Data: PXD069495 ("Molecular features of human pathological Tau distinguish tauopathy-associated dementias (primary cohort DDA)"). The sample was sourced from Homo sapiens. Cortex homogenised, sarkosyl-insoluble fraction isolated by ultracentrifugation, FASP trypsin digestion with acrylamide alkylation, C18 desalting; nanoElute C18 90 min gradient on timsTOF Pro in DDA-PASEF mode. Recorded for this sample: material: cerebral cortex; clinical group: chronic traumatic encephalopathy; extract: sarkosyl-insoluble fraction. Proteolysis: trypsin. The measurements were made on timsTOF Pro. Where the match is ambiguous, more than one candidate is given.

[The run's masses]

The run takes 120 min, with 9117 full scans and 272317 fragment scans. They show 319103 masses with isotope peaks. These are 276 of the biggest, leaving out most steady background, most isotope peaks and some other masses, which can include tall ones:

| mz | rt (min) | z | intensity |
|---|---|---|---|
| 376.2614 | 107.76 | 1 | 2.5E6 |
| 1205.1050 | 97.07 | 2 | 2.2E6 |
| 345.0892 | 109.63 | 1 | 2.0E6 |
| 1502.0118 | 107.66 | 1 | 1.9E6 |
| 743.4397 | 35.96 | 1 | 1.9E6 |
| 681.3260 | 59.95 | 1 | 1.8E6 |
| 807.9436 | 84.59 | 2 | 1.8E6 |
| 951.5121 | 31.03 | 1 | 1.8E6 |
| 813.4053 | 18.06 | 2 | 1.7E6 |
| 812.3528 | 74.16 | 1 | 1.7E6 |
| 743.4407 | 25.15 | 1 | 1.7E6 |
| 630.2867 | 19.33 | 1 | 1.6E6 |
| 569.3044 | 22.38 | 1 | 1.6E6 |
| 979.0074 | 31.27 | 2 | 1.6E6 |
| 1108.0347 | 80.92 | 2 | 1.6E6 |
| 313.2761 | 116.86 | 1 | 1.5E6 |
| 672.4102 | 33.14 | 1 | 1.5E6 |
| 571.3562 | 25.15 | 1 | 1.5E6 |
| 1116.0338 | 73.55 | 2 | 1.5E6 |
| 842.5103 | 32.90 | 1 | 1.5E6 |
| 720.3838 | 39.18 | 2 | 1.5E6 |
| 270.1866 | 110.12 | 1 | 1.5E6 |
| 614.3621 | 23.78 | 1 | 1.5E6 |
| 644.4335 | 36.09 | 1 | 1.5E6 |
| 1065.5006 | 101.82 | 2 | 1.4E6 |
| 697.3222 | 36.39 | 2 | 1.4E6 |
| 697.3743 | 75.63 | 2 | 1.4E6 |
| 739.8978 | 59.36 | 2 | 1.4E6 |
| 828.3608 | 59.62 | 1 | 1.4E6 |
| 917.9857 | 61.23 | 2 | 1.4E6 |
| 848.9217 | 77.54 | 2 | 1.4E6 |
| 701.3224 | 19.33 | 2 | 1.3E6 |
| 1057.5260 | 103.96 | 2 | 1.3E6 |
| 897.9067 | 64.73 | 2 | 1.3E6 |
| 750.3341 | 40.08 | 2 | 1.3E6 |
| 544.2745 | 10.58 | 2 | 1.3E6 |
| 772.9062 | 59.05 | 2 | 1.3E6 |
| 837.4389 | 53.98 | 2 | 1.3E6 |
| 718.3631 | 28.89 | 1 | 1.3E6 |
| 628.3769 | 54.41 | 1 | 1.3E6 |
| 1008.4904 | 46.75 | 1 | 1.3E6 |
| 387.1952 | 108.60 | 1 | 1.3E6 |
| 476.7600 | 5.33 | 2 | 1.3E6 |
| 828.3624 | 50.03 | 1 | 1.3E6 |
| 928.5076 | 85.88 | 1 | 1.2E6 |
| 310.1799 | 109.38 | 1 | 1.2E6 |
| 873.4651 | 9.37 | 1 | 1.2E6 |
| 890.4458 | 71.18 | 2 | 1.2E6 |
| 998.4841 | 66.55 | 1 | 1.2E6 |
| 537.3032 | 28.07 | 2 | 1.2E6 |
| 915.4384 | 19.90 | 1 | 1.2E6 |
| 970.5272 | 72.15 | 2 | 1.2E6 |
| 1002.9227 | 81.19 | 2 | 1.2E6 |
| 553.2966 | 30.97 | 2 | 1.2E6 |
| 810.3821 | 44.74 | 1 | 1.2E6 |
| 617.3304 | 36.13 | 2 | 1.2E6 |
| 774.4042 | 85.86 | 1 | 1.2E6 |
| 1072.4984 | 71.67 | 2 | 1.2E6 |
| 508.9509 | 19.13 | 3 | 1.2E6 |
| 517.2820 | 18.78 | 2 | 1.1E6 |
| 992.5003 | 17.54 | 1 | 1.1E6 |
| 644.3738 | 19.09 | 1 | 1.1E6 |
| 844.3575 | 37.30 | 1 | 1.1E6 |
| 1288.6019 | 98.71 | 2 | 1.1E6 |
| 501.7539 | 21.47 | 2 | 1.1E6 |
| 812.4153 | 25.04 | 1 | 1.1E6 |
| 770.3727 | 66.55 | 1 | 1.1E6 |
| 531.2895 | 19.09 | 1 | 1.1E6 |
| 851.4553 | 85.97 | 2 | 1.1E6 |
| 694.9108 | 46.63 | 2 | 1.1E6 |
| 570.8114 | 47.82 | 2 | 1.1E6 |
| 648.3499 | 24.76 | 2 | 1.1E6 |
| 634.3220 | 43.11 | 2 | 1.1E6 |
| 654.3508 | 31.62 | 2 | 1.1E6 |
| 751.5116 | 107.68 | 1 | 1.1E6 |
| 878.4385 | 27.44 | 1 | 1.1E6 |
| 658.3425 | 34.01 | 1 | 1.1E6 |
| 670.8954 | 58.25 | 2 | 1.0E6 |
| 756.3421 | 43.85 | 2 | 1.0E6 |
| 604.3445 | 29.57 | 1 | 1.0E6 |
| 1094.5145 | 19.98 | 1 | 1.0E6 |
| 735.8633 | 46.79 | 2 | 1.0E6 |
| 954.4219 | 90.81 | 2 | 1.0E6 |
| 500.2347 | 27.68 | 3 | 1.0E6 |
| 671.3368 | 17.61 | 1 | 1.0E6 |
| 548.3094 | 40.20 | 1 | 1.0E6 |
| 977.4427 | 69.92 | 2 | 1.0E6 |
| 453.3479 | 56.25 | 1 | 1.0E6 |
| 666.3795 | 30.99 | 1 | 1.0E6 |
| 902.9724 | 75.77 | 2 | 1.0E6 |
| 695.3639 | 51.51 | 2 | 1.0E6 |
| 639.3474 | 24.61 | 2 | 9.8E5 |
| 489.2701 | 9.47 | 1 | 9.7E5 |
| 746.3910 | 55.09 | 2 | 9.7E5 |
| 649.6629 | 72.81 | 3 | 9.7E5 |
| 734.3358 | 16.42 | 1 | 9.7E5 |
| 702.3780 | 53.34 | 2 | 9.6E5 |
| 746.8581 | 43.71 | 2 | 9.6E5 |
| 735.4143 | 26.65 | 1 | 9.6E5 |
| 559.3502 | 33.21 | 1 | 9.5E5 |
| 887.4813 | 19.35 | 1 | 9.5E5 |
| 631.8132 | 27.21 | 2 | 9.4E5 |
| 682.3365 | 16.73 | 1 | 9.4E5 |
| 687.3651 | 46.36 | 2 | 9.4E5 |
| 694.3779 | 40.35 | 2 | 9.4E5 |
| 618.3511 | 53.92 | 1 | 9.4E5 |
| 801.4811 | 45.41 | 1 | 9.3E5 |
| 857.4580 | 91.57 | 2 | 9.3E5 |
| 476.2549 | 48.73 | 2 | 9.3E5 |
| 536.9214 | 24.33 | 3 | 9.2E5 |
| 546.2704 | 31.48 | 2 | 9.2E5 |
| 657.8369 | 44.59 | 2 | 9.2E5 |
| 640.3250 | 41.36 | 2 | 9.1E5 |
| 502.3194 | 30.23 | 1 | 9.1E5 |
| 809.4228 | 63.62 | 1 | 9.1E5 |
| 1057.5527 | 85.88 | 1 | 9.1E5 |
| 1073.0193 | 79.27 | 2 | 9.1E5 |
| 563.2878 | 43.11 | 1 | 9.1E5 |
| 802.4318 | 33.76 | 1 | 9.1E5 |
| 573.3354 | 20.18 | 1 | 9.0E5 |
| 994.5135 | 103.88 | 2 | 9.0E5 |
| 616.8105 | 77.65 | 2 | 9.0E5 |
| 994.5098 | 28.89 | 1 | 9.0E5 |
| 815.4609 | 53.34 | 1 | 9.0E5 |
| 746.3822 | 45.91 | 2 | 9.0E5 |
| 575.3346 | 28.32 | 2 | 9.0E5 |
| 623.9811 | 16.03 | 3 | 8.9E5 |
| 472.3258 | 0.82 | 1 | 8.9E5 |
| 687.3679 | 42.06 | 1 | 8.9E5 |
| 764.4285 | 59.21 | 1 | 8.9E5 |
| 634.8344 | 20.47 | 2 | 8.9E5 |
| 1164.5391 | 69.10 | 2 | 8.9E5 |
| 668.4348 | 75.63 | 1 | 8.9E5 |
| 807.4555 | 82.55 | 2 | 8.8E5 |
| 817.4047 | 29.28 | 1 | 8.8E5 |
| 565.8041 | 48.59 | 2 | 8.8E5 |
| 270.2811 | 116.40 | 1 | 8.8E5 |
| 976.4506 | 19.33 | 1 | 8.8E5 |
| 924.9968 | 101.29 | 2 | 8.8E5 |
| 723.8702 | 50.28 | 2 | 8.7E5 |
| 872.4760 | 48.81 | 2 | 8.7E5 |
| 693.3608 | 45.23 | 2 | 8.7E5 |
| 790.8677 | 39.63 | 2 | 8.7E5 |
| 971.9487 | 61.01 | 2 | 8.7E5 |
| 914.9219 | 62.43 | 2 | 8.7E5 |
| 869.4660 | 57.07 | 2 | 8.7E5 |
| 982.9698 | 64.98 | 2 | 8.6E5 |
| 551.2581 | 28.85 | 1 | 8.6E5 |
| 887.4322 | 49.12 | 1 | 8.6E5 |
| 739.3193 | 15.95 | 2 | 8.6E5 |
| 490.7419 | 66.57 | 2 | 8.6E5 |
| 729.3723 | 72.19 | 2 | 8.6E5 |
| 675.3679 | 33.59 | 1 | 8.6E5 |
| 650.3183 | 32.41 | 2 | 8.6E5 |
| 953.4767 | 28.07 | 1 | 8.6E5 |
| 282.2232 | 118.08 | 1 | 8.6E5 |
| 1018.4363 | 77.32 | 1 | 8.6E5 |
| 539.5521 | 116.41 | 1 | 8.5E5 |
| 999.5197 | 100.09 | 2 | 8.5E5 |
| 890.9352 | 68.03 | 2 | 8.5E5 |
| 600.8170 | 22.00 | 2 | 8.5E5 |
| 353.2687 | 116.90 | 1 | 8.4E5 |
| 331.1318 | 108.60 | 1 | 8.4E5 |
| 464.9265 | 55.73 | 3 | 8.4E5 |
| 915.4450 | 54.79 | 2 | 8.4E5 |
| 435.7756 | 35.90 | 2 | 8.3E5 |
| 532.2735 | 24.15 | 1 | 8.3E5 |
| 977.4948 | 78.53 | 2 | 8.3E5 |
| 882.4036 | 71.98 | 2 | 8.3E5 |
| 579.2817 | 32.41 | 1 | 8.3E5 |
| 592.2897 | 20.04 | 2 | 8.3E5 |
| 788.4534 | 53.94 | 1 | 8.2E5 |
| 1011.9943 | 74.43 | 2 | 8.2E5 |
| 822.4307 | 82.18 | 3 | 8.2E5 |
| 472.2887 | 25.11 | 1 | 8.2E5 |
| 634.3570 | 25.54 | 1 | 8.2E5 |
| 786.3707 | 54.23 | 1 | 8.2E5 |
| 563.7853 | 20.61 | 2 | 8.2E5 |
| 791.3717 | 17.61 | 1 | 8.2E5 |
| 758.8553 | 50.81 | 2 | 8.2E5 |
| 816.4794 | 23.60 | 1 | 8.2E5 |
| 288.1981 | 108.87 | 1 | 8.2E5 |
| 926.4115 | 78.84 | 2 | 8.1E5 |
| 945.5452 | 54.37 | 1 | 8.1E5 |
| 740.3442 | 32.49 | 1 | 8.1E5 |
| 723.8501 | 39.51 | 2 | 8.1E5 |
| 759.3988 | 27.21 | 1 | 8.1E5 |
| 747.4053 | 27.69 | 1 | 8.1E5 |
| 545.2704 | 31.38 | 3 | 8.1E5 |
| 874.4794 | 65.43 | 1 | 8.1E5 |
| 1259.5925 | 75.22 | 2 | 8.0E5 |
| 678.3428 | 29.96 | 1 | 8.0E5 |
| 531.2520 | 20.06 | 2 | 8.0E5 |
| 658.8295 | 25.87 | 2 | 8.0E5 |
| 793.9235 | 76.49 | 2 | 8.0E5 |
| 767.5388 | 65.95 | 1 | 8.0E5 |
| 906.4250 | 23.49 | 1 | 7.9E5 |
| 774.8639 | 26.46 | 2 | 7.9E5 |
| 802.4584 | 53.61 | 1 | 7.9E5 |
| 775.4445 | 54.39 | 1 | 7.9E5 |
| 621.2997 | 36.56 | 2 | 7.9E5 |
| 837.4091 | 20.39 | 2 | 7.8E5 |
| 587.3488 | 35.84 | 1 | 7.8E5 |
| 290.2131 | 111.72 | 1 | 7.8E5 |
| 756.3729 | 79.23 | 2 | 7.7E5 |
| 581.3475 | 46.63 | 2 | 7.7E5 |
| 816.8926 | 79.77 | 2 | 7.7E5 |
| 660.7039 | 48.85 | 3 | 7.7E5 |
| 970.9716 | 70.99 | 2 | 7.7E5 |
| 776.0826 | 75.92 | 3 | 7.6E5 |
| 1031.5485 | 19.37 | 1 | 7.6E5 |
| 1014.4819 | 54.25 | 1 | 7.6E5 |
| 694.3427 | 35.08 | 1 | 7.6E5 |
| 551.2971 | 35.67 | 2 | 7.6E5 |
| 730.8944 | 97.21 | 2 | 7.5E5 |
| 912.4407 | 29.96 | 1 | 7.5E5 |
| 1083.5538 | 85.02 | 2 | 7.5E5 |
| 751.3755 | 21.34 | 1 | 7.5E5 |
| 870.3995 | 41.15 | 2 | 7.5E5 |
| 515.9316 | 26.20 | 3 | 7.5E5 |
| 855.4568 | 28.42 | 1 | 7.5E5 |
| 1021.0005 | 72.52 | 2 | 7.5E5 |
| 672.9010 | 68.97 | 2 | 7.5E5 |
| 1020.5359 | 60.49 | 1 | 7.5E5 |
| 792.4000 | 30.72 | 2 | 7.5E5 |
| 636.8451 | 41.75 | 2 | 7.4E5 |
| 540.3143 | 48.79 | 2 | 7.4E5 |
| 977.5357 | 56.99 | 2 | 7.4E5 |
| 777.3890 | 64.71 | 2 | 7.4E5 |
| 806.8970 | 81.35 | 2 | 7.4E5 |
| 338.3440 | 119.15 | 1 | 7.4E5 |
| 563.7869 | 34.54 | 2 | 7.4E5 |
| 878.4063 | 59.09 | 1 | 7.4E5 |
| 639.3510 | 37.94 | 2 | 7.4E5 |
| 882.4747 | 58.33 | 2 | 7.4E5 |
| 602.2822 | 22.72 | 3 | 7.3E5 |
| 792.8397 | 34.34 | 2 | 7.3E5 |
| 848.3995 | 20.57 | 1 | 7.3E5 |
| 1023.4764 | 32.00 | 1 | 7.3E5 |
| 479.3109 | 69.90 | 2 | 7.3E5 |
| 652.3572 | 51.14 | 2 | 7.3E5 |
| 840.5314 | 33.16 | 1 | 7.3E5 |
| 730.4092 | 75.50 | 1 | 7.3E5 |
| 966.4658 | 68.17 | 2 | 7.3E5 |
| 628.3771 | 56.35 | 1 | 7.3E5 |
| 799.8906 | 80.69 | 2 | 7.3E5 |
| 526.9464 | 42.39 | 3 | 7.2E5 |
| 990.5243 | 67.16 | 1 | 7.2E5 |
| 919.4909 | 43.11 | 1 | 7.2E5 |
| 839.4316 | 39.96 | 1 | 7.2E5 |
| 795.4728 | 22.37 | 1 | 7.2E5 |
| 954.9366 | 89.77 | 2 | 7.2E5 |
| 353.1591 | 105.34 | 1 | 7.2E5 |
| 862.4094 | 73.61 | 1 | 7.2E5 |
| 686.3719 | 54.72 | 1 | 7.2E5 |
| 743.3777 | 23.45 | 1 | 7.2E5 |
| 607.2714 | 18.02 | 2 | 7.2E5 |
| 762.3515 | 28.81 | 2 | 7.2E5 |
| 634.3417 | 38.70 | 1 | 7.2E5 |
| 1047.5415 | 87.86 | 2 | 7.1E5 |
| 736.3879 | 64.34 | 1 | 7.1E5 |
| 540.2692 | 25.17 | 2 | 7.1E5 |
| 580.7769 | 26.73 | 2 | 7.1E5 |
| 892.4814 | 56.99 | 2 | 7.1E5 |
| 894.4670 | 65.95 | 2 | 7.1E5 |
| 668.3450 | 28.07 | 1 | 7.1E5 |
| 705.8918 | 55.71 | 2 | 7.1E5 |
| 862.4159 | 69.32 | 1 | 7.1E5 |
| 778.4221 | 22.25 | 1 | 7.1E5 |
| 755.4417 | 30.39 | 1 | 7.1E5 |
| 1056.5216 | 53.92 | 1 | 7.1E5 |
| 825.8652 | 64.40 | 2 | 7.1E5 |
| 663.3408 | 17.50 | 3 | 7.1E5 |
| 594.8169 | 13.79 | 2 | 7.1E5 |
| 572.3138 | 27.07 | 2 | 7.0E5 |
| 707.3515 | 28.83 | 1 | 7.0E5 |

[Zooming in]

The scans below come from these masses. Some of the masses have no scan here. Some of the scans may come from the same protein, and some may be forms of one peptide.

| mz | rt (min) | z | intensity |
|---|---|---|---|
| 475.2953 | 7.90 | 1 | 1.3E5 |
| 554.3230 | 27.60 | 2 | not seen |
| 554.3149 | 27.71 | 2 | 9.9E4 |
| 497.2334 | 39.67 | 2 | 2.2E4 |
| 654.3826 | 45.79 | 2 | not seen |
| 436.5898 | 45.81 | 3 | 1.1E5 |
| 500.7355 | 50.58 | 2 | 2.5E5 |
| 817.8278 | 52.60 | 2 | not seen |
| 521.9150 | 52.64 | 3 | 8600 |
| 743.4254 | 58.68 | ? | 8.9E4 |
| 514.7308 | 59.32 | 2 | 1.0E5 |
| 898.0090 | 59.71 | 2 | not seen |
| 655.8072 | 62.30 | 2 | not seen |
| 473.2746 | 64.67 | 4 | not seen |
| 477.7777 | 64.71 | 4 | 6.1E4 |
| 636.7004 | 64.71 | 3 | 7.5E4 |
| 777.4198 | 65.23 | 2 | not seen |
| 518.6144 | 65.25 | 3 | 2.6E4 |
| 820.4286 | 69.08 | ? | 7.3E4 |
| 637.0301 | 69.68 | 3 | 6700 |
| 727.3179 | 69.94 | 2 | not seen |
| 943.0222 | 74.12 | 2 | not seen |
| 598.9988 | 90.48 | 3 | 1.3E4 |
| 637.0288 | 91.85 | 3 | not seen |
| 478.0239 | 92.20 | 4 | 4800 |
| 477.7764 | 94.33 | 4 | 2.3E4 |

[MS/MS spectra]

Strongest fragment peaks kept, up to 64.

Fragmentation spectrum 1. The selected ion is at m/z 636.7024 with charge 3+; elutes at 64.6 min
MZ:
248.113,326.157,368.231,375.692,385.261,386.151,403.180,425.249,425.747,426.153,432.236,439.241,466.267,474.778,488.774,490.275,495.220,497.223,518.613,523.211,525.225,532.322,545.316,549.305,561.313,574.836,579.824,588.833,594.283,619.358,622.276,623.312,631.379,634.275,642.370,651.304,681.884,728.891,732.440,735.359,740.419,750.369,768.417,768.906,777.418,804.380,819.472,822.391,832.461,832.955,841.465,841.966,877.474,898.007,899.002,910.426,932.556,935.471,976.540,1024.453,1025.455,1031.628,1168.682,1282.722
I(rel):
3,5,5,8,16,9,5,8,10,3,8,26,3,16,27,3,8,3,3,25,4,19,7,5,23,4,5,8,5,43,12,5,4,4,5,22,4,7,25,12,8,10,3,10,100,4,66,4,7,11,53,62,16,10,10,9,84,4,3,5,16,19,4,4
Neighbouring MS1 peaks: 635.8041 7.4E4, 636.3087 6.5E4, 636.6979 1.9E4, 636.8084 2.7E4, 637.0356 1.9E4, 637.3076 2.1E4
Fragment annotation: {"385.261": "y3 +PIR", "532.322": "y4 +F", "619.358": "y5 +S", "732.440": "y6 +L", "819.472": "y7 +S", "932.556": "y8 +L", "1031.628": "y9 +V", "1168.682": "y10 +H", "1282.722": "y11 +N", "728.891": "y12²⁺ +C(pam)", "777.418": "y13²⁺ +P", "518.613": "y13³⁺", "841.465": "y14²⁺ +K", "561.313": "y14³⁺", "898.007": "y15²⁺ +I", "740.419": "b6", "877.474": "b7 +H", "439.241": "b7²⁺", "976.540": "b8 +V", "488.774": "b8²⁺", "545.316": "b9²⁺ +L", "588.833": "b10²⁺ +S", "368.231": "y3-NH3", "768.417": "y13-H2O²⁺", "768.906": "y13-NH3²⁺", "832.461": "y14-H2O²⁺", "832.955": "y14-NH3²⁺", "579.824": "b10-H2O²⁺", "386.151": "internal PC(pam)N", "426.153": "internal C(pam)NH", "523.211": "internal PC(pam)NH", "525.225": "internal C(pam)NHV", "622.276": "internal PC(pam)NHV", "735.359": "internal PC(pam)NHVL", "841.966": "y14²⁺+i"}
Assignment: IIKPC(pam)NHVLSLSFPIR (near certain)

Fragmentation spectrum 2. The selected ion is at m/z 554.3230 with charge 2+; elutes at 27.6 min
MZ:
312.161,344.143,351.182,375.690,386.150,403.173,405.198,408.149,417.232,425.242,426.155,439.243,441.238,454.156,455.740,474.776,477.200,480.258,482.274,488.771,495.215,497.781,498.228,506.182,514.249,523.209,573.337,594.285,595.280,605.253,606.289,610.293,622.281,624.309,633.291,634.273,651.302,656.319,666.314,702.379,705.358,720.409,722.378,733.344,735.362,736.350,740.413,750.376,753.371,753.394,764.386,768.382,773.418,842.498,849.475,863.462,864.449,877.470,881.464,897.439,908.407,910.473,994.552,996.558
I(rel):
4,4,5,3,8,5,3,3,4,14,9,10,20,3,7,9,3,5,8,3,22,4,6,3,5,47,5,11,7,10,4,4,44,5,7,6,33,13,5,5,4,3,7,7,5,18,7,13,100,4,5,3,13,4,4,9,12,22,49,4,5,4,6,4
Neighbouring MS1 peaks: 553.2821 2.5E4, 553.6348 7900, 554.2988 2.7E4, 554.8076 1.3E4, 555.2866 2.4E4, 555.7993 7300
Compared with scan 1, this peptide measures about 800.45 Da lighter. Shared peaks include scan 1's b6, b7, b7²⁺ and b8²⁺. Shifted by that mass, divided by the ion's charge: that scan's y11 to 482.274 (y4 here), y14²⁺ to 441.238 (y7²⁺ here), y15²⁺ to 497.781 (y8²⁺ here).
Fragment annotation: {"482.274": "y4", "656.319": "y5 +C(pam)", "753.371": "y6 +P", "881.464": "y7 +K", "441.238": "y7²⁺", "994.552": "y8 +I", "497.781": "y8²⁺", "740.413": "b6", "877.470": "b7 +H", "439.243": "b7²⁺", "488.771": "b8²⁺ +V", "736.350": "y6-NH3", "864.449": "y7-NH3", "480.258": "b8-NH3²⁺", "849.475": "a7", "386.150": "internal PC(pam)N", "426.155": "internal C(pam)NH", "514.249": "internal KPC(pam)N", "523.209": "internal PC(pam)NH", "622.281": "internal PC(pam)NHV"}
Assignment: IIKPC(pam)NHVL (near certain)

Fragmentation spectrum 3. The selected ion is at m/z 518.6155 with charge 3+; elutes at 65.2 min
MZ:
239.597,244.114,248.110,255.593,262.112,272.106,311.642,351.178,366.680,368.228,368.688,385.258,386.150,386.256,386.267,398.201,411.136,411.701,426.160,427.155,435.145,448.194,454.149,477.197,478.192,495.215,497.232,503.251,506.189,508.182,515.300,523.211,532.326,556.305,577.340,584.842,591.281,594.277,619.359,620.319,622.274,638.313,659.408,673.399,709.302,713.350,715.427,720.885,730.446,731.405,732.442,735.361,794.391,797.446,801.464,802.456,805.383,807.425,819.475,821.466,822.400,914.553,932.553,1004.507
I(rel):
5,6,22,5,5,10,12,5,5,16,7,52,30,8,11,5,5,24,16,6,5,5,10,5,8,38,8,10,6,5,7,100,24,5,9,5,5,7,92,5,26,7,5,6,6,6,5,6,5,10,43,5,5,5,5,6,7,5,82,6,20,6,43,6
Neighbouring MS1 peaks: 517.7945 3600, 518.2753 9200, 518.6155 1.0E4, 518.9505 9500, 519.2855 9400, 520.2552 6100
Compared with scan 1, this peptide measures about 354.26 Da lighter. Shared peaks include that scan's y3, y4, y5, y6, y7 and y8. Moved by the same mass, divided by the ion's charge: scan 1's b6 to 386.150 (b3 here), b7 to 523.211 (b4 here), b7²⁺ to 262.112 (b4²⁺ here), b8 to 622.274 (b5 here), b8²⁺ to 311.642 (b5²⁺ here).
Fragment annotation: {"385.258": "y3 +PIR", "532.326": "y4 +F", "619.359": "y5 +S", "732.442": "y6 +L", "819.475": "y7 +S", "932.553": "y8 +L", "584.842": "y10²⁺ +HV", "272.106": "b2 +PC(pam)", "386.150": "b3 +N", "523.211": "b4 +H", "262.112": "b4²⁺", "622.274": "b5 +V", "311.642": "b5²⁺", "735.361": "b6 +L", "822.400": "b7 +S", "411.701": "b7²⁺", "368.228": "y3-NH3", "515.300": "y4-NH3", "715.427": "y6-NH3", "801.464": "y7-H2O", "802.456": "y7-NH3", "914.553": "y8-H2O", "506.189": "b4-NH3", "1004.507": "b9-H2O", "503.251": "b9-NH3²⁺", "244.114": "a2", "495.215": "a4", "351.178": "internal NHV", "426.160": "internal C(pam)NH"}
Assignment: PC(pam)NHVLSLSFPIR (near certain)

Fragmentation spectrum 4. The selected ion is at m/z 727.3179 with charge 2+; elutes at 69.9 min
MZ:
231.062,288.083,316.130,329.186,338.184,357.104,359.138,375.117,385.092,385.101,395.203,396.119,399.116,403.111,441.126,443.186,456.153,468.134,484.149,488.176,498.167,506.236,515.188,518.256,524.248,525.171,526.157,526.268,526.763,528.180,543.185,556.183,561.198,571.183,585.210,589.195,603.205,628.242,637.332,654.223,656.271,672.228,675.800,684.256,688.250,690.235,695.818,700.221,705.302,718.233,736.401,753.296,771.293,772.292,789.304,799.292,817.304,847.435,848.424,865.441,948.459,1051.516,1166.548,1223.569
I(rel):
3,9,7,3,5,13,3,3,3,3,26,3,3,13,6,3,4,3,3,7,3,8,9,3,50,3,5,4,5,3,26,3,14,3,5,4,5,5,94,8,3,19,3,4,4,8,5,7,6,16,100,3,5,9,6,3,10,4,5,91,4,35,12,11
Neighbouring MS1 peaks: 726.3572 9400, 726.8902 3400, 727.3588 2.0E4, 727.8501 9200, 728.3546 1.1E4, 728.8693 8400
Fragment annotation: {"338.184": "y2 +YR", "395.203": "y3 +G", "524.248": "y4 +E", "637.332": "y5 +I", "736.401": "y6 +V", "865.441": "y7 +E", "1051.516": "y8 +W", "526.268": "y8²⁺", "1166.548": "y9 +S(fo)", "1223.569": "y10 +G", "231.062": "b2 +DD", "288.083": "b3 +G", "403.111": "b4 +S(fo)", "589.195": "b5 +W", "718.233": "b6 +E", "817.304": "b7 +V", "506.236": "y4-H2O", "847.435": "y7-H2O", "848.424": "y7-NH3", "385.101": "b4-H2O", "571.183": "b5-H2O", "700.221": "b6-H2O", "799.292": "b7-H2O", "375.117": "a4", "561.198": "a5", "690.235": "a6", "789.304": "a7", "316.130": "internal WE", "359.138": "internal GS(fo)W", "488.176": "internal GS(fo)WE"}
Assignment: DDGS(fo)WEVIEGYR (very likely)

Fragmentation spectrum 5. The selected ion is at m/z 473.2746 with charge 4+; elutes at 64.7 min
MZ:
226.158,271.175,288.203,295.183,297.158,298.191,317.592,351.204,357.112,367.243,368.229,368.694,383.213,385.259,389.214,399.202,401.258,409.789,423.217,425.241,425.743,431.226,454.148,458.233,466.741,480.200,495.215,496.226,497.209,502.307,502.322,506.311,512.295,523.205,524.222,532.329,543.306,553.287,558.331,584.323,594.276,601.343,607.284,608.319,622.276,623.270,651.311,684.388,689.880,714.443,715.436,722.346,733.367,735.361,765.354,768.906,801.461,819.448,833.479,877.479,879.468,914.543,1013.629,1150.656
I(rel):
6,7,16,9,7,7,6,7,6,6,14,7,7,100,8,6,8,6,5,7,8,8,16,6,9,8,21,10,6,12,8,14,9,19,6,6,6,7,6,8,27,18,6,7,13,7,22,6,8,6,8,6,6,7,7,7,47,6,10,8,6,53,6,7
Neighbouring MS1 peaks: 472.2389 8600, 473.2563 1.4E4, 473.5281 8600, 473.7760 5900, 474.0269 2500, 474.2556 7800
Against scan 1, this peptide measures about 18.02 Da lighter. Shared peaks include that scan's b7, y3 and y4. Moved by the same mass: scan 1's y5 to 601.343, y7 to 801.461, y8 to 914.543, y9 to 1013.629, y10 to 1150.656.
Fragment annotation: {"288.203": "y2 +IR", "385.259": "y3 +P", "532.329": "y4 +F", "601.343": "y5 +S(-h2o)", "714.443": "y6 +L", "801.461": "y7 +S", "914.543": "y8 +L", "1013.629": "y9 +V", "1150.656": "y10 +H", "877.479": "b7", "271.175": "y2-NH3", "368.229": "y3-NH3", "584.323": "y5-NH3", "226.158": "internal KP", "622.276": "internal PC(pam)NHV", "735.361": "internal PC(pam)NHVL"}
Assignment: IIKPC(pam)NHVLSLS(-h2o)FPIR (very likely)

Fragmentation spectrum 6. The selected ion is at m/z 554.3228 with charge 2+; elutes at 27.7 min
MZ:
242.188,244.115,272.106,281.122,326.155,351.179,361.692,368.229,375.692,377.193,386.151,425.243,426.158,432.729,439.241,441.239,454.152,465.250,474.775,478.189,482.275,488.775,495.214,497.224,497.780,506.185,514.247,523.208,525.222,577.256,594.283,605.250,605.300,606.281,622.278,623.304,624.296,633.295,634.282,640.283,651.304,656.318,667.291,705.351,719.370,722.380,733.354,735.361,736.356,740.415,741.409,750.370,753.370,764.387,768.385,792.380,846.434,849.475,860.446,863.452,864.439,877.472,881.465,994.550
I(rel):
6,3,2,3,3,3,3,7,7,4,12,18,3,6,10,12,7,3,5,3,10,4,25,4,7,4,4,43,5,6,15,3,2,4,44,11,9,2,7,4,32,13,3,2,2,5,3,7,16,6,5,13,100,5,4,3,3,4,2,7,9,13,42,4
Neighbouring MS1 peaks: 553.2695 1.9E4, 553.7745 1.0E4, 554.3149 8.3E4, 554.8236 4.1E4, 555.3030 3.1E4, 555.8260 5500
The same precursor as scan 2 and at about the same time. Recurring here: scan 2's b8²⁺, y4, y5, y6, y7, y7²⁺, y8 and y8²⁺.
Fragment annotation: {"368.229": "y3 +HVL", "482.275": "y4 +N", "656.318": "y5 +C(pam)", "753.370": "y6 +P", "377.193": "y6²⁺", "881.465": "y7 +K", "441.239": "y7²⁺", "994.550": "y8 +I", "497.780": "y8²⁺", "740.415": "b6", "877.472": "b7 +H", "439.241": "b7²⁺", "488.775": "b8²⁺ +V", "465.250": "y4-NH3", "736.356": "y6-NH3", "864.439": "y7-NH3", "432.729": "y7-NH3²⁺", "860.446": "b7-NH3", "849.475": "a7", "242.188": "internal IK", "272.106": "internal PC(pam)", "351.179": "internal NHV", "386.151": "internal PC(pam)N", "426.158": "internal C(pam)NH", "514.247": "internal KPC(pam)N", "523.208": "internal PC(pam)NH", "525.222": "internal C(pam)NHV", "622.278": "internal PC(pam)NHV"}
Assignment: IIKPC(pam)NHVL (near certain)

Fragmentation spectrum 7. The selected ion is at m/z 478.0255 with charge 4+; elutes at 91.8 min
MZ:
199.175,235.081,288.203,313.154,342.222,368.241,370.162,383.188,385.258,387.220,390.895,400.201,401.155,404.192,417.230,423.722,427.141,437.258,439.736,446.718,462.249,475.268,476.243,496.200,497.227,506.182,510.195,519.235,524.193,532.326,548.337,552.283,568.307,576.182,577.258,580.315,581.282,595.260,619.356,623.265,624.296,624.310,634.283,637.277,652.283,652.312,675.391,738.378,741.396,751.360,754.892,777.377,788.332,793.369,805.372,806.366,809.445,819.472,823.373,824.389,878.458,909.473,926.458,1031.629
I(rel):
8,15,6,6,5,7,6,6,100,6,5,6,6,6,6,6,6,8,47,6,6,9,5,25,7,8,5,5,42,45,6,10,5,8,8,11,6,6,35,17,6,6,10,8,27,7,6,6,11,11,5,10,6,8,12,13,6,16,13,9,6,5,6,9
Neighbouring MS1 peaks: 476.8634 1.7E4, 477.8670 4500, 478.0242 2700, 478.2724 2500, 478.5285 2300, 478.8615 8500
Relative to scan 1, this peptide measures about 0.99 Da heavier. The peaks in common include that scan's y3, y4, y5, y7 and y9. Shifted by that mass, divided by the ion's charge: that scan's b6 to 741.396, b7 to 878.458, b7²⁺ to 439.736.
Fragment annotation: {"288.203": "y2 +IR", "385.258": "y3 +P", "532.326": "y4 +F", "619.356": "y5 +S", "819.472": "y7 +SL", "1031.629": "y9 +VL", "741.396": "b6", "878.458": "b7 +H", "439.736": "b7²⁺", "580.315": "b10-H2O²⁺", "400.201": "internal KPC(pam)", "427.141": "internal C(pam)N(deam)H", "524.193": "internal PC(pam)N(deam)H", "623.265": "internal PC(pam)N(deam)HV"}
Assignment: IIKPC(pam)N(deam)HVLSLSFPIR (likely)

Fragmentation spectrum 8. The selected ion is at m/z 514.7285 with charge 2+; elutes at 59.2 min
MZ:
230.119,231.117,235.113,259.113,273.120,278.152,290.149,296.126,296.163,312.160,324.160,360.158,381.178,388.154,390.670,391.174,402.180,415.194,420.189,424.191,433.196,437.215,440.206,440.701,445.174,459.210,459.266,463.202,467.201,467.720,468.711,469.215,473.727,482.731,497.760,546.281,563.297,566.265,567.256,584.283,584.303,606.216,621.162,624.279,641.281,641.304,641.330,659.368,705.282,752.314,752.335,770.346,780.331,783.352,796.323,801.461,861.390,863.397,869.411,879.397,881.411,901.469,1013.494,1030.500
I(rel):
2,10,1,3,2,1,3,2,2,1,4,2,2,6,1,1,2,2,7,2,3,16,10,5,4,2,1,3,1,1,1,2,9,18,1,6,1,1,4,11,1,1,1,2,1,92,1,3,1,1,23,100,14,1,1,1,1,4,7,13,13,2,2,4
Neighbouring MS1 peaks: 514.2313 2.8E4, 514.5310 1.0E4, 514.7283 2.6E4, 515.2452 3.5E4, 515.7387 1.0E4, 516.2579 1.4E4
Fragment annotation: {"290.149": "y2 +DR", "437.215": "y3 +F", "584.283": "y4 +F", "641.304": "y5 +G", "770.346": "y6 +E", "869.411": "y7 +V", "259.113": "b2 +(fo)-MV", "388.154": "b3 +E", "445.174": "b4 +G", "273.120": "y2-NH3", "420.189": "y3-NH3", "567.256": "y4-NH3", "624.279": "y5-NH3", "752.335": "y6-H2O", "231.117": "a2", "360.158": "a3"}
Assignment: (fo)-MVEGFFDR (very likely)

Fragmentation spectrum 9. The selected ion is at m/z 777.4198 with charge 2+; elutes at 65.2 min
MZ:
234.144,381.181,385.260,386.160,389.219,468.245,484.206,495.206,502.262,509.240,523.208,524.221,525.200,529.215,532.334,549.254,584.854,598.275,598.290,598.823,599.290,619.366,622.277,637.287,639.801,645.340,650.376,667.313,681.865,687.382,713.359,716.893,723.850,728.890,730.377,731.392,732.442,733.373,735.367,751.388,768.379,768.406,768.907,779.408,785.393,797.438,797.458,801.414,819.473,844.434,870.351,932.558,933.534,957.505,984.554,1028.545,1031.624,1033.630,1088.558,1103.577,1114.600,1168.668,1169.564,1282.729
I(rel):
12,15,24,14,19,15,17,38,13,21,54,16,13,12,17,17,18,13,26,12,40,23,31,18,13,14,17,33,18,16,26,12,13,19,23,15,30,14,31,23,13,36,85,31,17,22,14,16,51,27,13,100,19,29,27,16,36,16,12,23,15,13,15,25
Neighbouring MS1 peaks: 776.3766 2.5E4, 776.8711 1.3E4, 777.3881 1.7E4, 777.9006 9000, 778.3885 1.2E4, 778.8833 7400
The same neutral mass as scan 3, at another charge and at about the same time. Shared peaks include that scan's b6, y3, y4, y5, y6, y7, y8 and y10²⁺.
Fragment annotation: {"385.260": "y3 +PIR", "532.334": "y4 +F", "619.366": "y5 +S", "732.442": "y6 +L", "819.473": "y7 +S", "932.558": "y8 +L", "1031.624": "y9 +V", "1168.668": "y10 +H", "584.854": "y10²⁺", "1282.729": "y11 +N", "728.890": "y12²⁺ +C(pam)", "523.208": "b4", "622.277": "b5 +V", "735.367": "b6 +L", "468.245": "b8²⁺ +SL", "1169.564": "b10 +SF", "768.406": "prec-H2O²⁺", "768.907": "prec-NH3²⁺"}
Assignment: PC(pam)NHVLSLSFPIR (near certain)

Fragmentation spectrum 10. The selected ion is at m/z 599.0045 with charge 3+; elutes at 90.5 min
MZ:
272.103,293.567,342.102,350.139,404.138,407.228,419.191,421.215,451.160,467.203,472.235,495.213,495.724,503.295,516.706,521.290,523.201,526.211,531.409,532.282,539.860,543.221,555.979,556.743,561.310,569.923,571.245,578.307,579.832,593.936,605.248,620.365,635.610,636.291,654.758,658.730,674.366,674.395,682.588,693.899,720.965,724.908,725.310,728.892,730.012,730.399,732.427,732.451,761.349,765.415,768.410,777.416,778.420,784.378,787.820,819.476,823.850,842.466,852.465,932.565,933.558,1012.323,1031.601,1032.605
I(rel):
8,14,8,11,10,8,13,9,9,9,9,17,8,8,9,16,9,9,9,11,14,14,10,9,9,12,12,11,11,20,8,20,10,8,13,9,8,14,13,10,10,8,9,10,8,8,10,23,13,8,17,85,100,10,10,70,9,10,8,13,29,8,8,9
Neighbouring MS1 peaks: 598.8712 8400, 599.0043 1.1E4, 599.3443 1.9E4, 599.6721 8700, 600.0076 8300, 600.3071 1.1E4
Relative to scan 1, the neutral mass is about 113.09 Da lighter. Recurring here: that scan's y6, y7, y8, y12²⁺, y13²⁺ and y14³⁺. Moved by the same mass, divided by the ion's charge: scan 1's b10²⁺ to 532.282 (b9²⁺ here).
Fragment annotation: {"732.451": "y6", "819.476": "y7 +S", "932.565": "y8 +L", "728.892": "y12²⁺", "777.416": "y13²⁺ +P", "561.310": "y14³⁺ +K", "532.282": "b9²⁺", "768.410": "y13-H2O²⁺", "579.832": "b10-H2O²⁺"}
Assignment: IKPC(pam)NHVLSLSFPIR (likely)

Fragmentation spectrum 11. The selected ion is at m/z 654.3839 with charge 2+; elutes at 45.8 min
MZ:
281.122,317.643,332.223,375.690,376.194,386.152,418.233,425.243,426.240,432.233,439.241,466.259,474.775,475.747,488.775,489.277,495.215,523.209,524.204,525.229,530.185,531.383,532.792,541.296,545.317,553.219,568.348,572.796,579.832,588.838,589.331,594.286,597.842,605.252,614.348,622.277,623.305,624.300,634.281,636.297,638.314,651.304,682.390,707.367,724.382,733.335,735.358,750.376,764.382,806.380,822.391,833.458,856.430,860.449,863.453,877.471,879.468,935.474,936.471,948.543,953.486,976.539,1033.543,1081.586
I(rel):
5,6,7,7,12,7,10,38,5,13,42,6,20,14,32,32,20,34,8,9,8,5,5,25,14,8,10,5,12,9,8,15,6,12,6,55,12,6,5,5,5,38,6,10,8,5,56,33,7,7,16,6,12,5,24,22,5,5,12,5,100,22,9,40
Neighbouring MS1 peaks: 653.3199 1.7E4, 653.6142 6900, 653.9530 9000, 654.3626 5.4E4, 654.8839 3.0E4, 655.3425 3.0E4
Compared with scan 2, the neutral mass is about 200.12 Da heavier. Recurring here: that scan's b7, b7²⁺ and b8²⁺. Moved by the same mass, divided by the ion's charge: scan 2's y4 to 682.390 (y6 here), y5 to 856.430 (y7 here), y6 to 953.486 (y8 here), y7 to 1081.586 (y9 here), y7²⁺ to 541.296 (y9²⁺ here).
Fragment annotation: {"332.223": "y3 +LSL", "568.348": "y5 +HV", "682.390": "y6 +N", "856.430": "y7 +C(pam)", "953.486": "y8 +P", "1081.586": "y9 +K", "541.296": "y9²⁺", "597.842": "y10²⁺ +I", "877.471": "b7", "439.241": "b7²⁺", "976.539": "b8 +V", "488.775": "b8²⁺", "545.317": "b9²⁺ +L", "588.838": "b10²⁺ +S", "935.474": "y8-H2O", "936.471": "y8-NH3", "532.792": "y9-NH3²⁺", "589.331": "y10-NH3²⁺", "860.449": "b7-NH3", "579.832": "b10-H2O²⁺", "948.543": "a8", "386.152": "internal PC(pam)N", "523.209": "internal PC(pam)NH", "525.229": "internal C(pam)NHV", "622.277": "internal PC(pam)NHV", "735.358": "internal PC(pam)NHVL", "489.277": "b8²⁺+i"}
Assignment: IIKPC(pam)NHVLSL (near certain)

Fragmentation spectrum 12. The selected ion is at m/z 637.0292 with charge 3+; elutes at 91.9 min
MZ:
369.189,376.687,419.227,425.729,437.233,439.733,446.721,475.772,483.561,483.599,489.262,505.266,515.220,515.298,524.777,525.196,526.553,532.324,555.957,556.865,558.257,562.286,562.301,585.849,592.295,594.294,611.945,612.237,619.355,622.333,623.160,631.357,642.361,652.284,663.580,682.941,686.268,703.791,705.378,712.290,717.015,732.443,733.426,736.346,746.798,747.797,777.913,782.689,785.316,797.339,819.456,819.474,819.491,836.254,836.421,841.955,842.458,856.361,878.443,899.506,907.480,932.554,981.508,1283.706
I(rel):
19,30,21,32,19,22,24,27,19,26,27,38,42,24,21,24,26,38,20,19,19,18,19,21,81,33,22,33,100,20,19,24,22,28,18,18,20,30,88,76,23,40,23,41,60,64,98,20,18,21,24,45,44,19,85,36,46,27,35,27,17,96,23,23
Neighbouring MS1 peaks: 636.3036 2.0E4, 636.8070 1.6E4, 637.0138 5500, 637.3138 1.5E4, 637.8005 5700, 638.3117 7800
Relative to scan 1, this peptide measures about 0.98 Da heavier. Shared peaks include that scan's y4, y5, y6, y7 and y8. Moved by the same mass, divided by the ion's charge: that scan's b7 to 878.443, b7²⁺ to 439.733, b8²⁺ to 489.262, y11 to 1283.706, y13²⁺ to 777.913.
Fragment annotation: {"532.324": "y4", "619.355": "y5 +S", "732.443": "y6 +L", "819.474": "y7 +S", "932.554": "y8 +L", "1283.706": "y11 +N(deam)HV", "642.361": "y11²⁺", "777.913": "y13²⁺ +PC(pam)", "841.955": "y14²⁺ +K", "878.443": "b7", "439.733": "b7²⁺", "489.262": "b8²⁺ +V", "515.298": "y4-NH3", "631.357": "prec-NH3³⁺", "736.346": "internal PC(pam)N(deam)HVL", "842.458": "y14²⁺+i"}
Assignment: IIKPC(pam)N(deam)HVLSLSFPIR (very likely)

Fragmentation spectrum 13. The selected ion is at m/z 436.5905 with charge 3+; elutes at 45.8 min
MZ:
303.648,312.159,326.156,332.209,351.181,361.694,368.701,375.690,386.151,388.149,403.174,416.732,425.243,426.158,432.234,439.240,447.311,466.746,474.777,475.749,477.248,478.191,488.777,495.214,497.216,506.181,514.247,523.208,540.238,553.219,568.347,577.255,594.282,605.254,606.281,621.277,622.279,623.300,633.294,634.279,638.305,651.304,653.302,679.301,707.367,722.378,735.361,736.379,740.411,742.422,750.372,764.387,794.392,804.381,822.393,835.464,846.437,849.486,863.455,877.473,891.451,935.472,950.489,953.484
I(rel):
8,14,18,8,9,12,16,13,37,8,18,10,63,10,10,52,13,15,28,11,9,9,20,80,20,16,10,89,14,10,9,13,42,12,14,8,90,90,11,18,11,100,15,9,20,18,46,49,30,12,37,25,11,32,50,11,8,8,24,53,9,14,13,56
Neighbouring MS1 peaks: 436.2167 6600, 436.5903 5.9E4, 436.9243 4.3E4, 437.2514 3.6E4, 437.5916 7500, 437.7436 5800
Fragment annotation: {"568.347": "y5", "953.484": "y8 +PC(pam)N", "477.248": "y8²⁺", "740.411": "b6", "877.473": "b7 +H", "439.240": "b7²⁺", "488.777": "b8²⁺ +V", "935.472": "y8-H2O"}
Assignment: IIKPC(pam)NHVLSL (toss-up)

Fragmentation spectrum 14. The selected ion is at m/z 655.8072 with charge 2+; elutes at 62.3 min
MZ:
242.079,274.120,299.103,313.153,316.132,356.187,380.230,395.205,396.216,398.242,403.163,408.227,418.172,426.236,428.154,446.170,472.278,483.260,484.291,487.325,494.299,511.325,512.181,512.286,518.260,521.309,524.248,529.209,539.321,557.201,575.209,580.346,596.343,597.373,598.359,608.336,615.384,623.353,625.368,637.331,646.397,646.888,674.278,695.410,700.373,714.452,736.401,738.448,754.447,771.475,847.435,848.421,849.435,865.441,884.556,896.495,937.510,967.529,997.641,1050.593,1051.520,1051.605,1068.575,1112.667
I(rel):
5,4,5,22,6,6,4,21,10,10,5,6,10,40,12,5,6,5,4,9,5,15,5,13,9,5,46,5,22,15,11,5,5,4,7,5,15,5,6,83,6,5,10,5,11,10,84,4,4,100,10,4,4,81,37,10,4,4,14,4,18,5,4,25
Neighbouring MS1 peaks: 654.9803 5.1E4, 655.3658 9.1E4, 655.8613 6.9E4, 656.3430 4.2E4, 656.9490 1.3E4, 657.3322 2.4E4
Compared with scan 4, the neutral mass is about 143.02 Da lighter. The peaks in common include that scan's y3, y4, y5, y6, y7 and y8. Moved by the same mass: scan 4's b5 to 446.170 (b4 here), b6 to 575.209 (b5 here), b7 to 674.278 (b6 here).
Fragment annotation: {"395.205": "y3 +GYR", "524.248": "y4 +E", "637.331": "y5 +I", "736.401": "y6 +V", "865.441": "y7 +E", "1051.520": "y8 +W", "446.170": "b4", "575.209": "b5 +E", "674.278": "b6 +V", "847.435": "y7-H2O", "848.421": "y7-NH3", "242.079": "b3-H2O", "428.154": "b4-H2O", "557.201": "b5-H2O", "418.172": "a4", "274.120": "internal SW", "403.163": "internal SWE"}
Assignment: DGSWEVIEGYR (near certain)

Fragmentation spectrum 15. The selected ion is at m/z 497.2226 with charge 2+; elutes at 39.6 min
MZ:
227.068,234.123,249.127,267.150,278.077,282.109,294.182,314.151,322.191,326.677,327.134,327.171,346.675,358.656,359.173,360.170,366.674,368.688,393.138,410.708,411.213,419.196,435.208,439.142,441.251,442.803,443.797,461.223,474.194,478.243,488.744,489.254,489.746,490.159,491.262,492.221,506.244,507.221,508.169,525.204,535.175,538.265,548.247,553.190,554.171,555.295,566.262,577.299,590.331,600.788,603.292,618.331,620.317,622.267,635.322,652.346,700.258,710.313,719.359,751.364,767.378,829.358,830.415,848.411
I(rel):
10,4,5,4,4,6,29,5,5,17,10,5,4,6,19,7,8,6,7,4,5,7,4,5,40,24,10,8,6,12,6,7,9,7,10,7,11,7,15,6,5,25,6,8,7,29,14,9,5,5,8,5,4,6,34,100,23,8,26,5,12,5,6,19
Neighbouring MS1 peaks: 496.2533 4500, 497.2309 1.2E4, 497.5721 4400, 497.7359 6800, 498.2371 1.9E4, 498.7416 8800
Fragment annotation: {"294.182": "y2 +FK", "441.251": "y3 +F", "555.295": "y4 +N", "652.346": "y5 +P", "326.677": "y5²⁺", "767.378": "y6 +D", "227.068": "b2 +(pyro)-ED", "553.190": "b5 +DPN", "700.258": "b6 +F", "538.265": "y4-NH3", "635.322": "y5-NH3", "535.175": "b5-H2O", "359.173": "internal PNF", "506.244": "internal PNFF"}
Assignment: (pyro)-EDDPNFFK (likely)

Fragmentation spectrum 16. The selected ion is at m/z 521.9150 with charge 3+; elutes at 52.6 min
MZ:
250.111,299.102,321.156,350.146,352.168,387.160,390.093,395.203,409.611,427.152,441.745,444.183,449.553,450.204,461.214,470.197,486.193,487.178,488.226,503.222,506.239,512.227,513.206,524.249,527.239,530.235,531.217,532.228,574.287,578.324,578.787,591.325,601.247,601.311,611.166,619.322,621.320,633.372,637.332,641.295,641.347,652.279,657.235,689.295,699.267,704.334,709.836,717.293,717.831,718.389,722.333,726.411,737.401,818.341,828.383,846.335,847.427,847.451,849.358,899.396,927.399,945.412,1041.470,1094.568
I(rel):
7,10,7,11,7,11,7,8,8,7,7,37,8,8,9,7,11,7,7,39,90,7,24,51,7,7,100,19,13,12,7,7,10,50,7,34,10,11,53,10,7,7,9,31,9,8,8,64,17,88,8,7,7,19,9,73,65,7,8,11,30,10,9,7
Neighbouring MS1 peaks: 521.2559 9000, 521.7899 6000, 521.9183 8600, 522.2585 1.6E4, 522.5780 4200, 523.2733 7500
Fragment annotation: {"395.203": "y3 +GYR", "506.239": "y4 +E(-h2o)", "619.322": "y5 +I", "718.389": "y6 +V", "847.427": "y7 +E", "387.160": "b3 +RDD", "444.183": "b4 +G", "531.217": "b5 +S", "717.293": "b6 +W", "846.335": "b7 +E", "945.412": "b8 +V", "321.156": "y2-NH3", "488.226": "y4-H2O", "601.311": "y5-H2O", "427.152": "b4-NH3", "513.206": "b5-H2O", "350.146": "b6-H2O²⁺", "927.399": "b8-H2O", "1041.470": "b9-NH3", "503.222": "a5", "689.295": "a6", "818.341": "a7"}
Assignment: RDDGSWEVIE(-h2o)GYR (likely)

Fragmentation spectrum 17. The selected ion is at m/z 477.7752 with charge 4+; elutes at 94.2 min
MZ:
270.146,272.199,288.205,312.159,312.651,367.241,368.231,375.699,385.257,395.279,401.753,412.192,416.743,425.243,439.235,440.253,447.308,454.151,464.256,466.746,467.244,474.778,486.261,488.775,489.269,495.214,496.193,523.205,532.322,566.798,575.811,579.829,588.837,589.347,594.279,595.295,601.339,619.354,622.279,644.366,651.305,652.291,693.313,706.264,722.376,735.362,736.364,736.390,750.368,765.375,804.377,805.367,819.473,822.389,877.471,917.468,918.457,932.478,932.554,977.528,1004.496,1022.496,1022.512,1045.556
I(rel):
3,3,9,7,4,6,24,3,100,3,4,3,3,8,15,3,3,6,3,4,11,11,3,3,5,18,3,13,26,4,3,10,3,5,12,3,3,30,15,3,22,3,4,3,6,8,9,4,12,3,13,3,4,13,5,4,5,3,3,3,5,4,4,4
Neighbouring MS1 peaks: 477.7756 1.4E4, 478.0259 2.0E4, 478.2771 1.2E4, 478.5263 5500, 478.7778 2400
Same neutral mass as scan 1, at another charge, but 30 min later. Recurring here: that scan's b7²⁺, b8²⁺, b10²⁺, y3, y4, y5, y7 and y8.
Fragment annotation: {"288.205": "y2 +IR", "385.257": "y3 +P", "532.322": "y4 +F", "619.354": "y5 +S", "819.473": "y7 +SL", "932.554": "y8 +L", "486.261": "y12³⁺", "877.471": "b7", "439.235": "b7²⁺", "488.775": "b8²⁺ +V", "588.837": "b10²⁺ +LS", "368.231": "y3-NH3", "601.339": "y5-H2O", "579.829": "b10-H2O²⁺", "523.205": "internal PC(pam)NH", "622.279": "internal PC(pam)NHV", "735.362": "internal PC(pam)NHVL"}
Assignment: IIKPC(pam)NHVLSLSFPIR (near certain)

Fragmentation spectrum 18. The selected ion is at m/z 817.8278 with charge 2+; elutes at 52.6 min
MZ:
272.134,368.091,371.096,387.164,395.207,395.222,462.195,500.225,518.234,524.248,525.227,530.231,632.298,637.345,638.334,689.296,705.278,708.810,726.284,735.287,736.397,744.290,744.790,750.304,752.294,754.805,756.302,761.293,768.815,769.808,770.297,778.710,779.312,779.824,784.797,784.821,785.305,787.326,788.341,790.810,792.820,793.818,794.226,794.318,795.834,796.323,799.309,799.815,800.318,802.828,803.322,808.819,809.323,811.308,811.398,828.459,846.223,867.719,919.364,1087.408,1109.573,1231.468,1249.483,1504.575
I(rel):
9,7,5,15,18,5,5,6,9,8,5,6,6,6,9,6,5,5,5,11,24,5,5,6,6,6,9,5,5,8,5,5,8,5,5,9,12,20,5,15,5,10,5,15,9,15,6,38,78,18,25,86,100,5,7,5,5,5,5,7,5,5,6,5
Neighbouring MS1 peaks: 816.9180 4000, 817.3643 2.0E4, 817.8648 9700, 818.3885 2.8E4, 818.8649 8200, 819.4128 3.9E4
Fragment annotation: {"395.207": "y3 +GYR", "524.248": "y4 +E", "736.397": "y6 +VI", "272.134": "b2 +RD", "387.164": "b3 +D", "1087.408": "y8-NH3", "1231.468": "y10-NH3", "808.819": "prec-H2O²⁺", "809.323": "prec-NH3²⁺"}
Assignment: RDDGSWEVIEGYR, carrying an iron(III) ion in place of three protons (+52.911 Da) at an undetermined site (toss-up)

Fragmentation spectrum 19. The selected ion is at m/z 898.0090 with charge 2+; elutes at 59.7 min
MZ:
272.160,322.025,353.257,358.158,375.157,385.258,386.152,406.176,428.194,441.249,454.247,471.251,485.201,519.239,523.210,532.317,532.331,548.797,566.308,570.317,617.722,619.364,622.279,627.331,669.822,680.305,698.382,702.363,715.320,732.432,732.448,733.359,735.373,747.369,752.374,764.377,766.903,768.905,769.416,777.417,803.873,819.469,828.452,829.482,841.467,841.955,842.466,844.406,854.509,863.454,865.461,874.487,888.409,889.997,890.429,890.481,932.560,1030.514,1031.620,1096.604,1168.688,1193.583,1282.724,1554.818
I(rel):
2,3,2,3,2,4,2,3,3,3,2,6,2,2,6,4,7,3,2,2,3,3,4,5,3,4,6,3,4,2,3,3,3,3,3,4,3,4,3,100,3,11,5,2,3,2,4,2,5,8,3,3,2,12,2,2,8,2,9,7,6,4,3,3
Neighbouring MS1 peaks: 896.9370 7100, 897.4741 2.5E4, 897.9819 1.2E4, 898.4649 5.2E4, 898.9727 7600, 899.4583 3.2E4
Relative to scan 17, this peptide measures about 113.07 Da lighter. Shared peaks include scan 17's y3, y4, y5, y7 and y8.
Fragment annotation: {"385.258": "y3 +PIR", "532.331": "y4 +F", "619.364": "y5 +S", "732.448": "y6 +L", "819.469": "y7 +S", "932.560": "y8 +L", "1031.620": "y9 +V", "1168.688": "y10 +H", "1282.724": "y11 +N", "777.417": "y13²⁺ +PC(pam)", "841.467": "y14²⁺ +K", "627.331": "b5", "764.377": "b6 +H", "863.454": "b7 +V", "768.905": "y13-NH3²⁺", "747.369": "b6-NH3", "386.152": "internal PC(pam)N", "523.210": "internal PC(pam)NH", "622.279": "internal PC(pam)NHV"}
Assignment: IKPC(pam)NHVLSLSFPIR (near certain)

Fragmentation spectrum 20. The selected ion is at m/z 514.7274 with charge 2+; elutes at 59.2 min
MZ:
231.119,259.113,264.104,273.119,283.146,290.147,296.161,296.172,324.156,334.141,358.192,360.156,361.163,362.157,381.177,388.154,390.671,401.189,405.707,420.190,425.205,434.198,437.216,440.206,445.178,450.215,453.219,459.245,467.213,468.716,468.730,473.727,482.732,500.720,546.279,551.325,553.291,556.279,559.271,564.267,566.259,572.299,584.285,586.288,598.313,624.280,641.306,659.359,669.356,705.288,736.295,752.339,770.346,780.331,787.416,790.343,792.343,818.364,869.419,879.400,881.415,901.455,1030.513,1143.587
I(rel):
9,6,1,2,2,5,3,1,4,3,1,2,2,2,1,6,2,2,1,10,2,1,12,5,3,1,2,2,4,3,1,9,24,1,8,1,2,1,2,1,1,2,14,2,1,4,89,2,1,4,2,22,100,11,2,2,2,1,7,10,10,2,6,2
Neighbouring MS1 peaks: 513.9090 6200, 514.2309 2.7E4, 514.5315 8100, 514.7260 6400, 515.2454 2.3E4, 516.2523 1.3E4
Same precursor as scan 8 and at about the same time. The peaks in common include scan 8's b3, b4, y2, y3, y4, y5, y6 and y7.
Fragment annotation: {"290.147": "y2 +DR", "437.216": "y3 +F", "584.285": "y4 +F", "641.306": "y5 +G", "770.346": "y6 +E", "869.419": "y7 +V", "259.113": "b2 +(fo)-MV", "388.154": "b3 +E", "445.178": "b4 +G", "273.119": "y2-NH3", "420.190": "y3-NH3", "624.280": "y5-NH3", "752.339": "y6-H2O", "231.119": "a2", "360.156": "a3", "334.141": "internal EGF"}
Assignment: (fo)-MVEGFFDR (very likely)

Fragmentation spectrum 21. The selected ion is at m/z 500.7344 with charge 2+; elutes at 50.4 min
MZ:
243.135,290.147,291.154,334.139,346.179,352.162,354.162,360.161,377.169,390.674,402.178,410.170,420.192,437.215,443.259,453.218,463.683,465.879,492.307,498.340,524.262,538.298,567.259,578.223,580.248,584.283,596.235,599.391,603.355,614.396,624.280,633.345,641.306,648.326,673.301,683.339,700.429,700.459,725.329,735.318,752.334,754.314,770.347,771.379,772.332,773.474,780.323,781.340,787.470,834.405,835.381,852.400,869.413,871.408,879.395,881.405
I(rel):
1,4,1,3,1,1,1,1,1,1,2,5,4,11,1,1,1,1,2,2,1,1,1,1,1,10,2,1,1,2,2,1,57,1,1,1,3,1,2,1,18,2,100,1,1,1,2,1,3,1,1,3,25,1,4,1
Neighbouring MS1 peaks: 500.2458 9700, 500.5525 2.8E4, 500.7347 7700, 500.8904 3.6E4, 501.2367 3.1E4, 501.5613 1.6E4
Relative to scan 20, the neutral mass is about 27.99 Da lighter. Shared peaks include that scan's y2, y3, y4, y5, y6 and y7. Moved by the same mass: that scan's b3 to 360.161.
Fragment annotation: {"290.147": "y2 +DR", "437.215": "y3 +F", "584.283": "y4 +F", "641.306": "y5 +G", "770.347": "y6 +E", "869.413": "y7 +V", "360.161": "b3 +MVE", "420.192": "y3-NH3", "567.259": "y4-NH3", "624.280": "y5-NH3", "752.334": "y6-H2O", "377.169": "y6-NH3²⁺", "852.400": "y7-NH3", "334.139": "internal EGF", "410.170": "internal FFD"}
Assignment: MVEGFFDR (near certain)

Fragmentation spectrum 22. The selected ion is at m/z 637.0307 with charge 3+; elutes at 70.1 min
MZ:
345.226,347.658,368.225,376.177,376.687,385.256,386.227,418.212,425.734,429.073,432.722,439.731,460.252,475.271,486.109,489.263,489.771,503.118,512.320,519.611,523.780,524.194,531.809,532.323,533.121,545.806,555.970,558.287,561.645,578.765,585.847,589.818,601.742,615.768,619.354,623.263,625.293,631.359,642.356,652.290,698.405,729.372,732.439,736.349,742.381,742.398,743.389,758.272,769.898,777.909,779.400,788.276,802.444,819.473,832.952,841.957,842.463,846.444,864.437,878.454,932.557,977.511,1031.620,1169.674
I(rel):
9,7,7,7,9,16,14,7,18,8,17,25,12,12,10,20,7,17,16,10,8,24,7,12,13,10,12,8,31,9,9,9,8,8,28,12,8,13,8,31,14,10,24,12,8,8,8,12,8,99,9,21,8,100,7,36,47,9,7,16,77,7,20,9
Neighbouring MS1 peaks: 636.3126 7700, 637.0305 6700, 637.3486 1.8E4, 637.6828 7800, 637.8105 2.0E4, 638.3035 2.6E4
Same precursor as scan 12, but 22 min earlier. The peaks in common include scan 12's y4, y5, y6, y7, y8, y11²⁺, y13²⁺ and y14²⁺.
Fragment annotation: {"385.256": "y3 +PIR", "532.323": "y4 +F", "619.354": "y5 +S", "732.439": "y6 +L", "819.473": "y7 +S", "932.557": "y8 +L", "1031.620": "y9 +V", "642.356": "y11²⁺ +N(deam)H", "729.372": "y12²⁺ +C(pam)", "777.909": "y13²⁺ +P", "841.957": "y14²⁺ +K", "878.454": "b7", "439.731": "b7²⁺", "977.511": "b8 +V", "489.263": "b8²⁺", "545.806": "b9²⁺ +L", "368.225": "y3-NH3", "802.444": "y7-NH3", "832.952": "y14-H2O²⁺", "631.359": "prec-NH3³⁺", "524.194": "internal PC(pam)N(deam)H", "623.263": "internal PC(pam)N(deam)HV", "736.349": "internal PC(pam)N(deam)HVL", "842.463": "y14²⁺+i"}
Assignment: IIKPC(pam)N(deam)HVLSLSFPIR (very likely)

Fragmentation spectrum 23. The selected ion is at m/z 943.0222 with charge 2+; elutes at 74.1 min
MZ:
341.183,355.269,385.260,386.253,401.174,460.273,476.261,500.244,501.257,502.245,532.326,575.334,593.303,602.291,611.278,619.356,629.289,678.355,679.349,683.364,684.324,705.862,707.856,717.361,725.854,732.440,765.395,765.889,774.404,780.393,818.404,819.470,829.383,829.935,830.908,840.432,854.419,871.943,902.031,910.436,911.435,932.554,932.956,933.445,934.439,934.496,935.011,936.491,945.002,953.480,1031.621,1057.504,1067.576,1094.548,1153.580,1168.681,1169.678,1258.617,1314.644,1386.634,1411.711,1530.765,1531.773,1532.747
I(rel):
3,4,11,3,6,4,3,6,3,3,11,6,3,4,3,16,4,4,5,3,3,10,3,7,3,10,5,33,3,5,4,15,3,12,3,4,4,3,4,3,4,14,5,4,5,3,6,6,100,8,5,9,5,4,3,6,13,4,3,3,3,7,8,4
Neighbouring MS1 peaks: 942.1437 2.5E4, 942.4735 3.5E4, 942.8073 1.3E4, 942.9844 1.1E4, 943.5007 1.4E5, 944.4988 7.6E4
Against scan 17, the neutral mass is about 23.04 Da lighter. Recurring here: scan 17's y3, y4, y5, y7 and y8. Moved by the same mass: that scan's b7 to 854.419.
Fragment annotation: {"385.260": "y3 +PIR", "532.326": "y4 +F", "619.356": "y5 +S", "732.440": "y6 +L", "819.470": "y7 +S", "932.554": "y8 +L", "1031.621": "y9 +V", "1168.681": "y10 +H", "1530.765": "y13 +PC(triox)N", "765.889": "y13²⁺", "829.935": "y14²⁺ +K", "355.269": "b3 +IIK", "717.361": "b6 +PC(triox)N", "854.419": "b7 +H", "953.480": "b8 +V", "934.496": "prec-NH3²⁺", "1531.773": "y13+i"}
Assignment: IIKPC(triox)NHVLSLSFPIR (very likely)

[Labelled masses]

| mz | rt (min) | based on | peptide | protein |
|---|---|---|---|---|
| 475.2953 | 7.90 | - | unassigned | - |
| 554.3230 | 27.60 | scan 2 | IIKPC(pam)NHVL | GLUD1 (or a close relative) |
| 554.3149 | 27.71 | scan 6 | IIKPC(pam)NHVL | GLUD1 (or a close relative) |
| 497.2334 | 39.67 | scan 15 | (pyro)-EDDPNFFK (uncertain) | GLUD1 (or a close relative), if the peptide is right |
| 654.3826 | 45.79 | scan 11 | IIKPC(pam)NHVLSL | GLUD1 (or a close relative) |
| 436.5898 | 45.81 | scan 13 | IIKPC(pam)NHVLSL (only a guess) | GLUD1 (or a close relative), if the peptide is right |
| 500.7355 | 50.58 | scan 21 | MVEGFFDR | GLUD1 (or a close relative) |
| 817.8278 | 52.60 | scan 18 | RDDGSWEVIEGYR with an iron(III) ion in place of three protons (+52.911 Da); the site is not settled (only a guess) | GLUD1 (or a close relative), if the peptide is right |
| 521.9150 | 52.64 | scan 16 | RDDGSWEVIE(-h2o)GYR (uncertain) | GLUD1 (or a close relative), if the peptide is right |
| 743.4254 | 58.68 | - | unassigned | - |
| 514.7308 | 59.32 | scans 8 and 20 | (fo)-MVEGFFDR | GLUD1 (or a close relative) |
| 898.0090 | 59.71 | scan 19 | IKPC(pam)NHVLSLSFPIR | GLUD1 (or a close relative) |
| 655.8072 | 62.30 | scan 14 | DGSWEVIEGYR | GLUD1 (or a close relative) |
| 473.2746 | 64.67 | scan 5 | IIKPC(pam)NHVLSLS(-h2o)FPIR | GLUD1 (or a close relative) |
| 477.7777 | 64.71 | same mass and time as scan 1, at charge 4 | IIKPC(pam)NHVLSLSFPIR | GLUD1 (or a close relative) |
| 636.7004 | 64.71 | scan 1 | IIKPC(pam)NHVLSLSFPIR | GLUD1 (or a close relative) |
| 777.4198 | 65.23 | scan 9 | PC(pam)NHVLSLSFPIR | GLUD1 (or a close relative) |
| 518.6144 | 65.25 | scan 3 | PC(pam)NHVLSLSFPIR | GLUD1 (or a close relative) |
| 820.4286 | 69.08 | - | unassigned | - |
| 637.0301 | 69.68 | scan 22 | IIKPC(pam)N(deam)HVLSLSFPIR | GLUD1 (or a close relative) |
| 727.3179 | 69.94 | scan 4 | DDGS(fo)WEVIEGYR | GLUD1 (or a close relative) |
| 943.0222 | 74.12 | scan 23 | IIKPC(triox)NHVLSLSFPIR | GLUD1 (or a close relative) |
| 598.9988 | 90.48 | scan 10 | IKPC(pam)NHVLSLSFPIR (uncertain) | GLUD1 (or a close relative), if the peptide is right |
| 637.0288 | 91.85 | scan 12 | IIKPC(pam)N(deam)HVLSLSFPIR | GLUD1 (or a close relative) |
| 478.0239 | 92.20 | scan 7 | IIKPC(pam)N(deam)HVLSLSFPIR (uncertain) | GLUD1 (or a close relative), if the peptide is right |
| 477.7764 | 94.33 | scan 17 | IIKPC(pam)NHVLSLSFPIR | GLUD1 (or a close relative) |

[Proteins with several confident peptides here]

- Scans 1, 2, 3, 4, 5, 6, 8, 9, 11, 12, 14, 17, 19, 20, 21, 22 and 23: 8 peptides of Glutamate dehydrogenase 1, mitochondrial (GLUD1, P00367). These scans cover residues 69-76, 108-123 and 125-136 of its 558 residues. Each could also come from a close relative. Scans 7, 10, 13, 15, 16 and 18 may belong here too.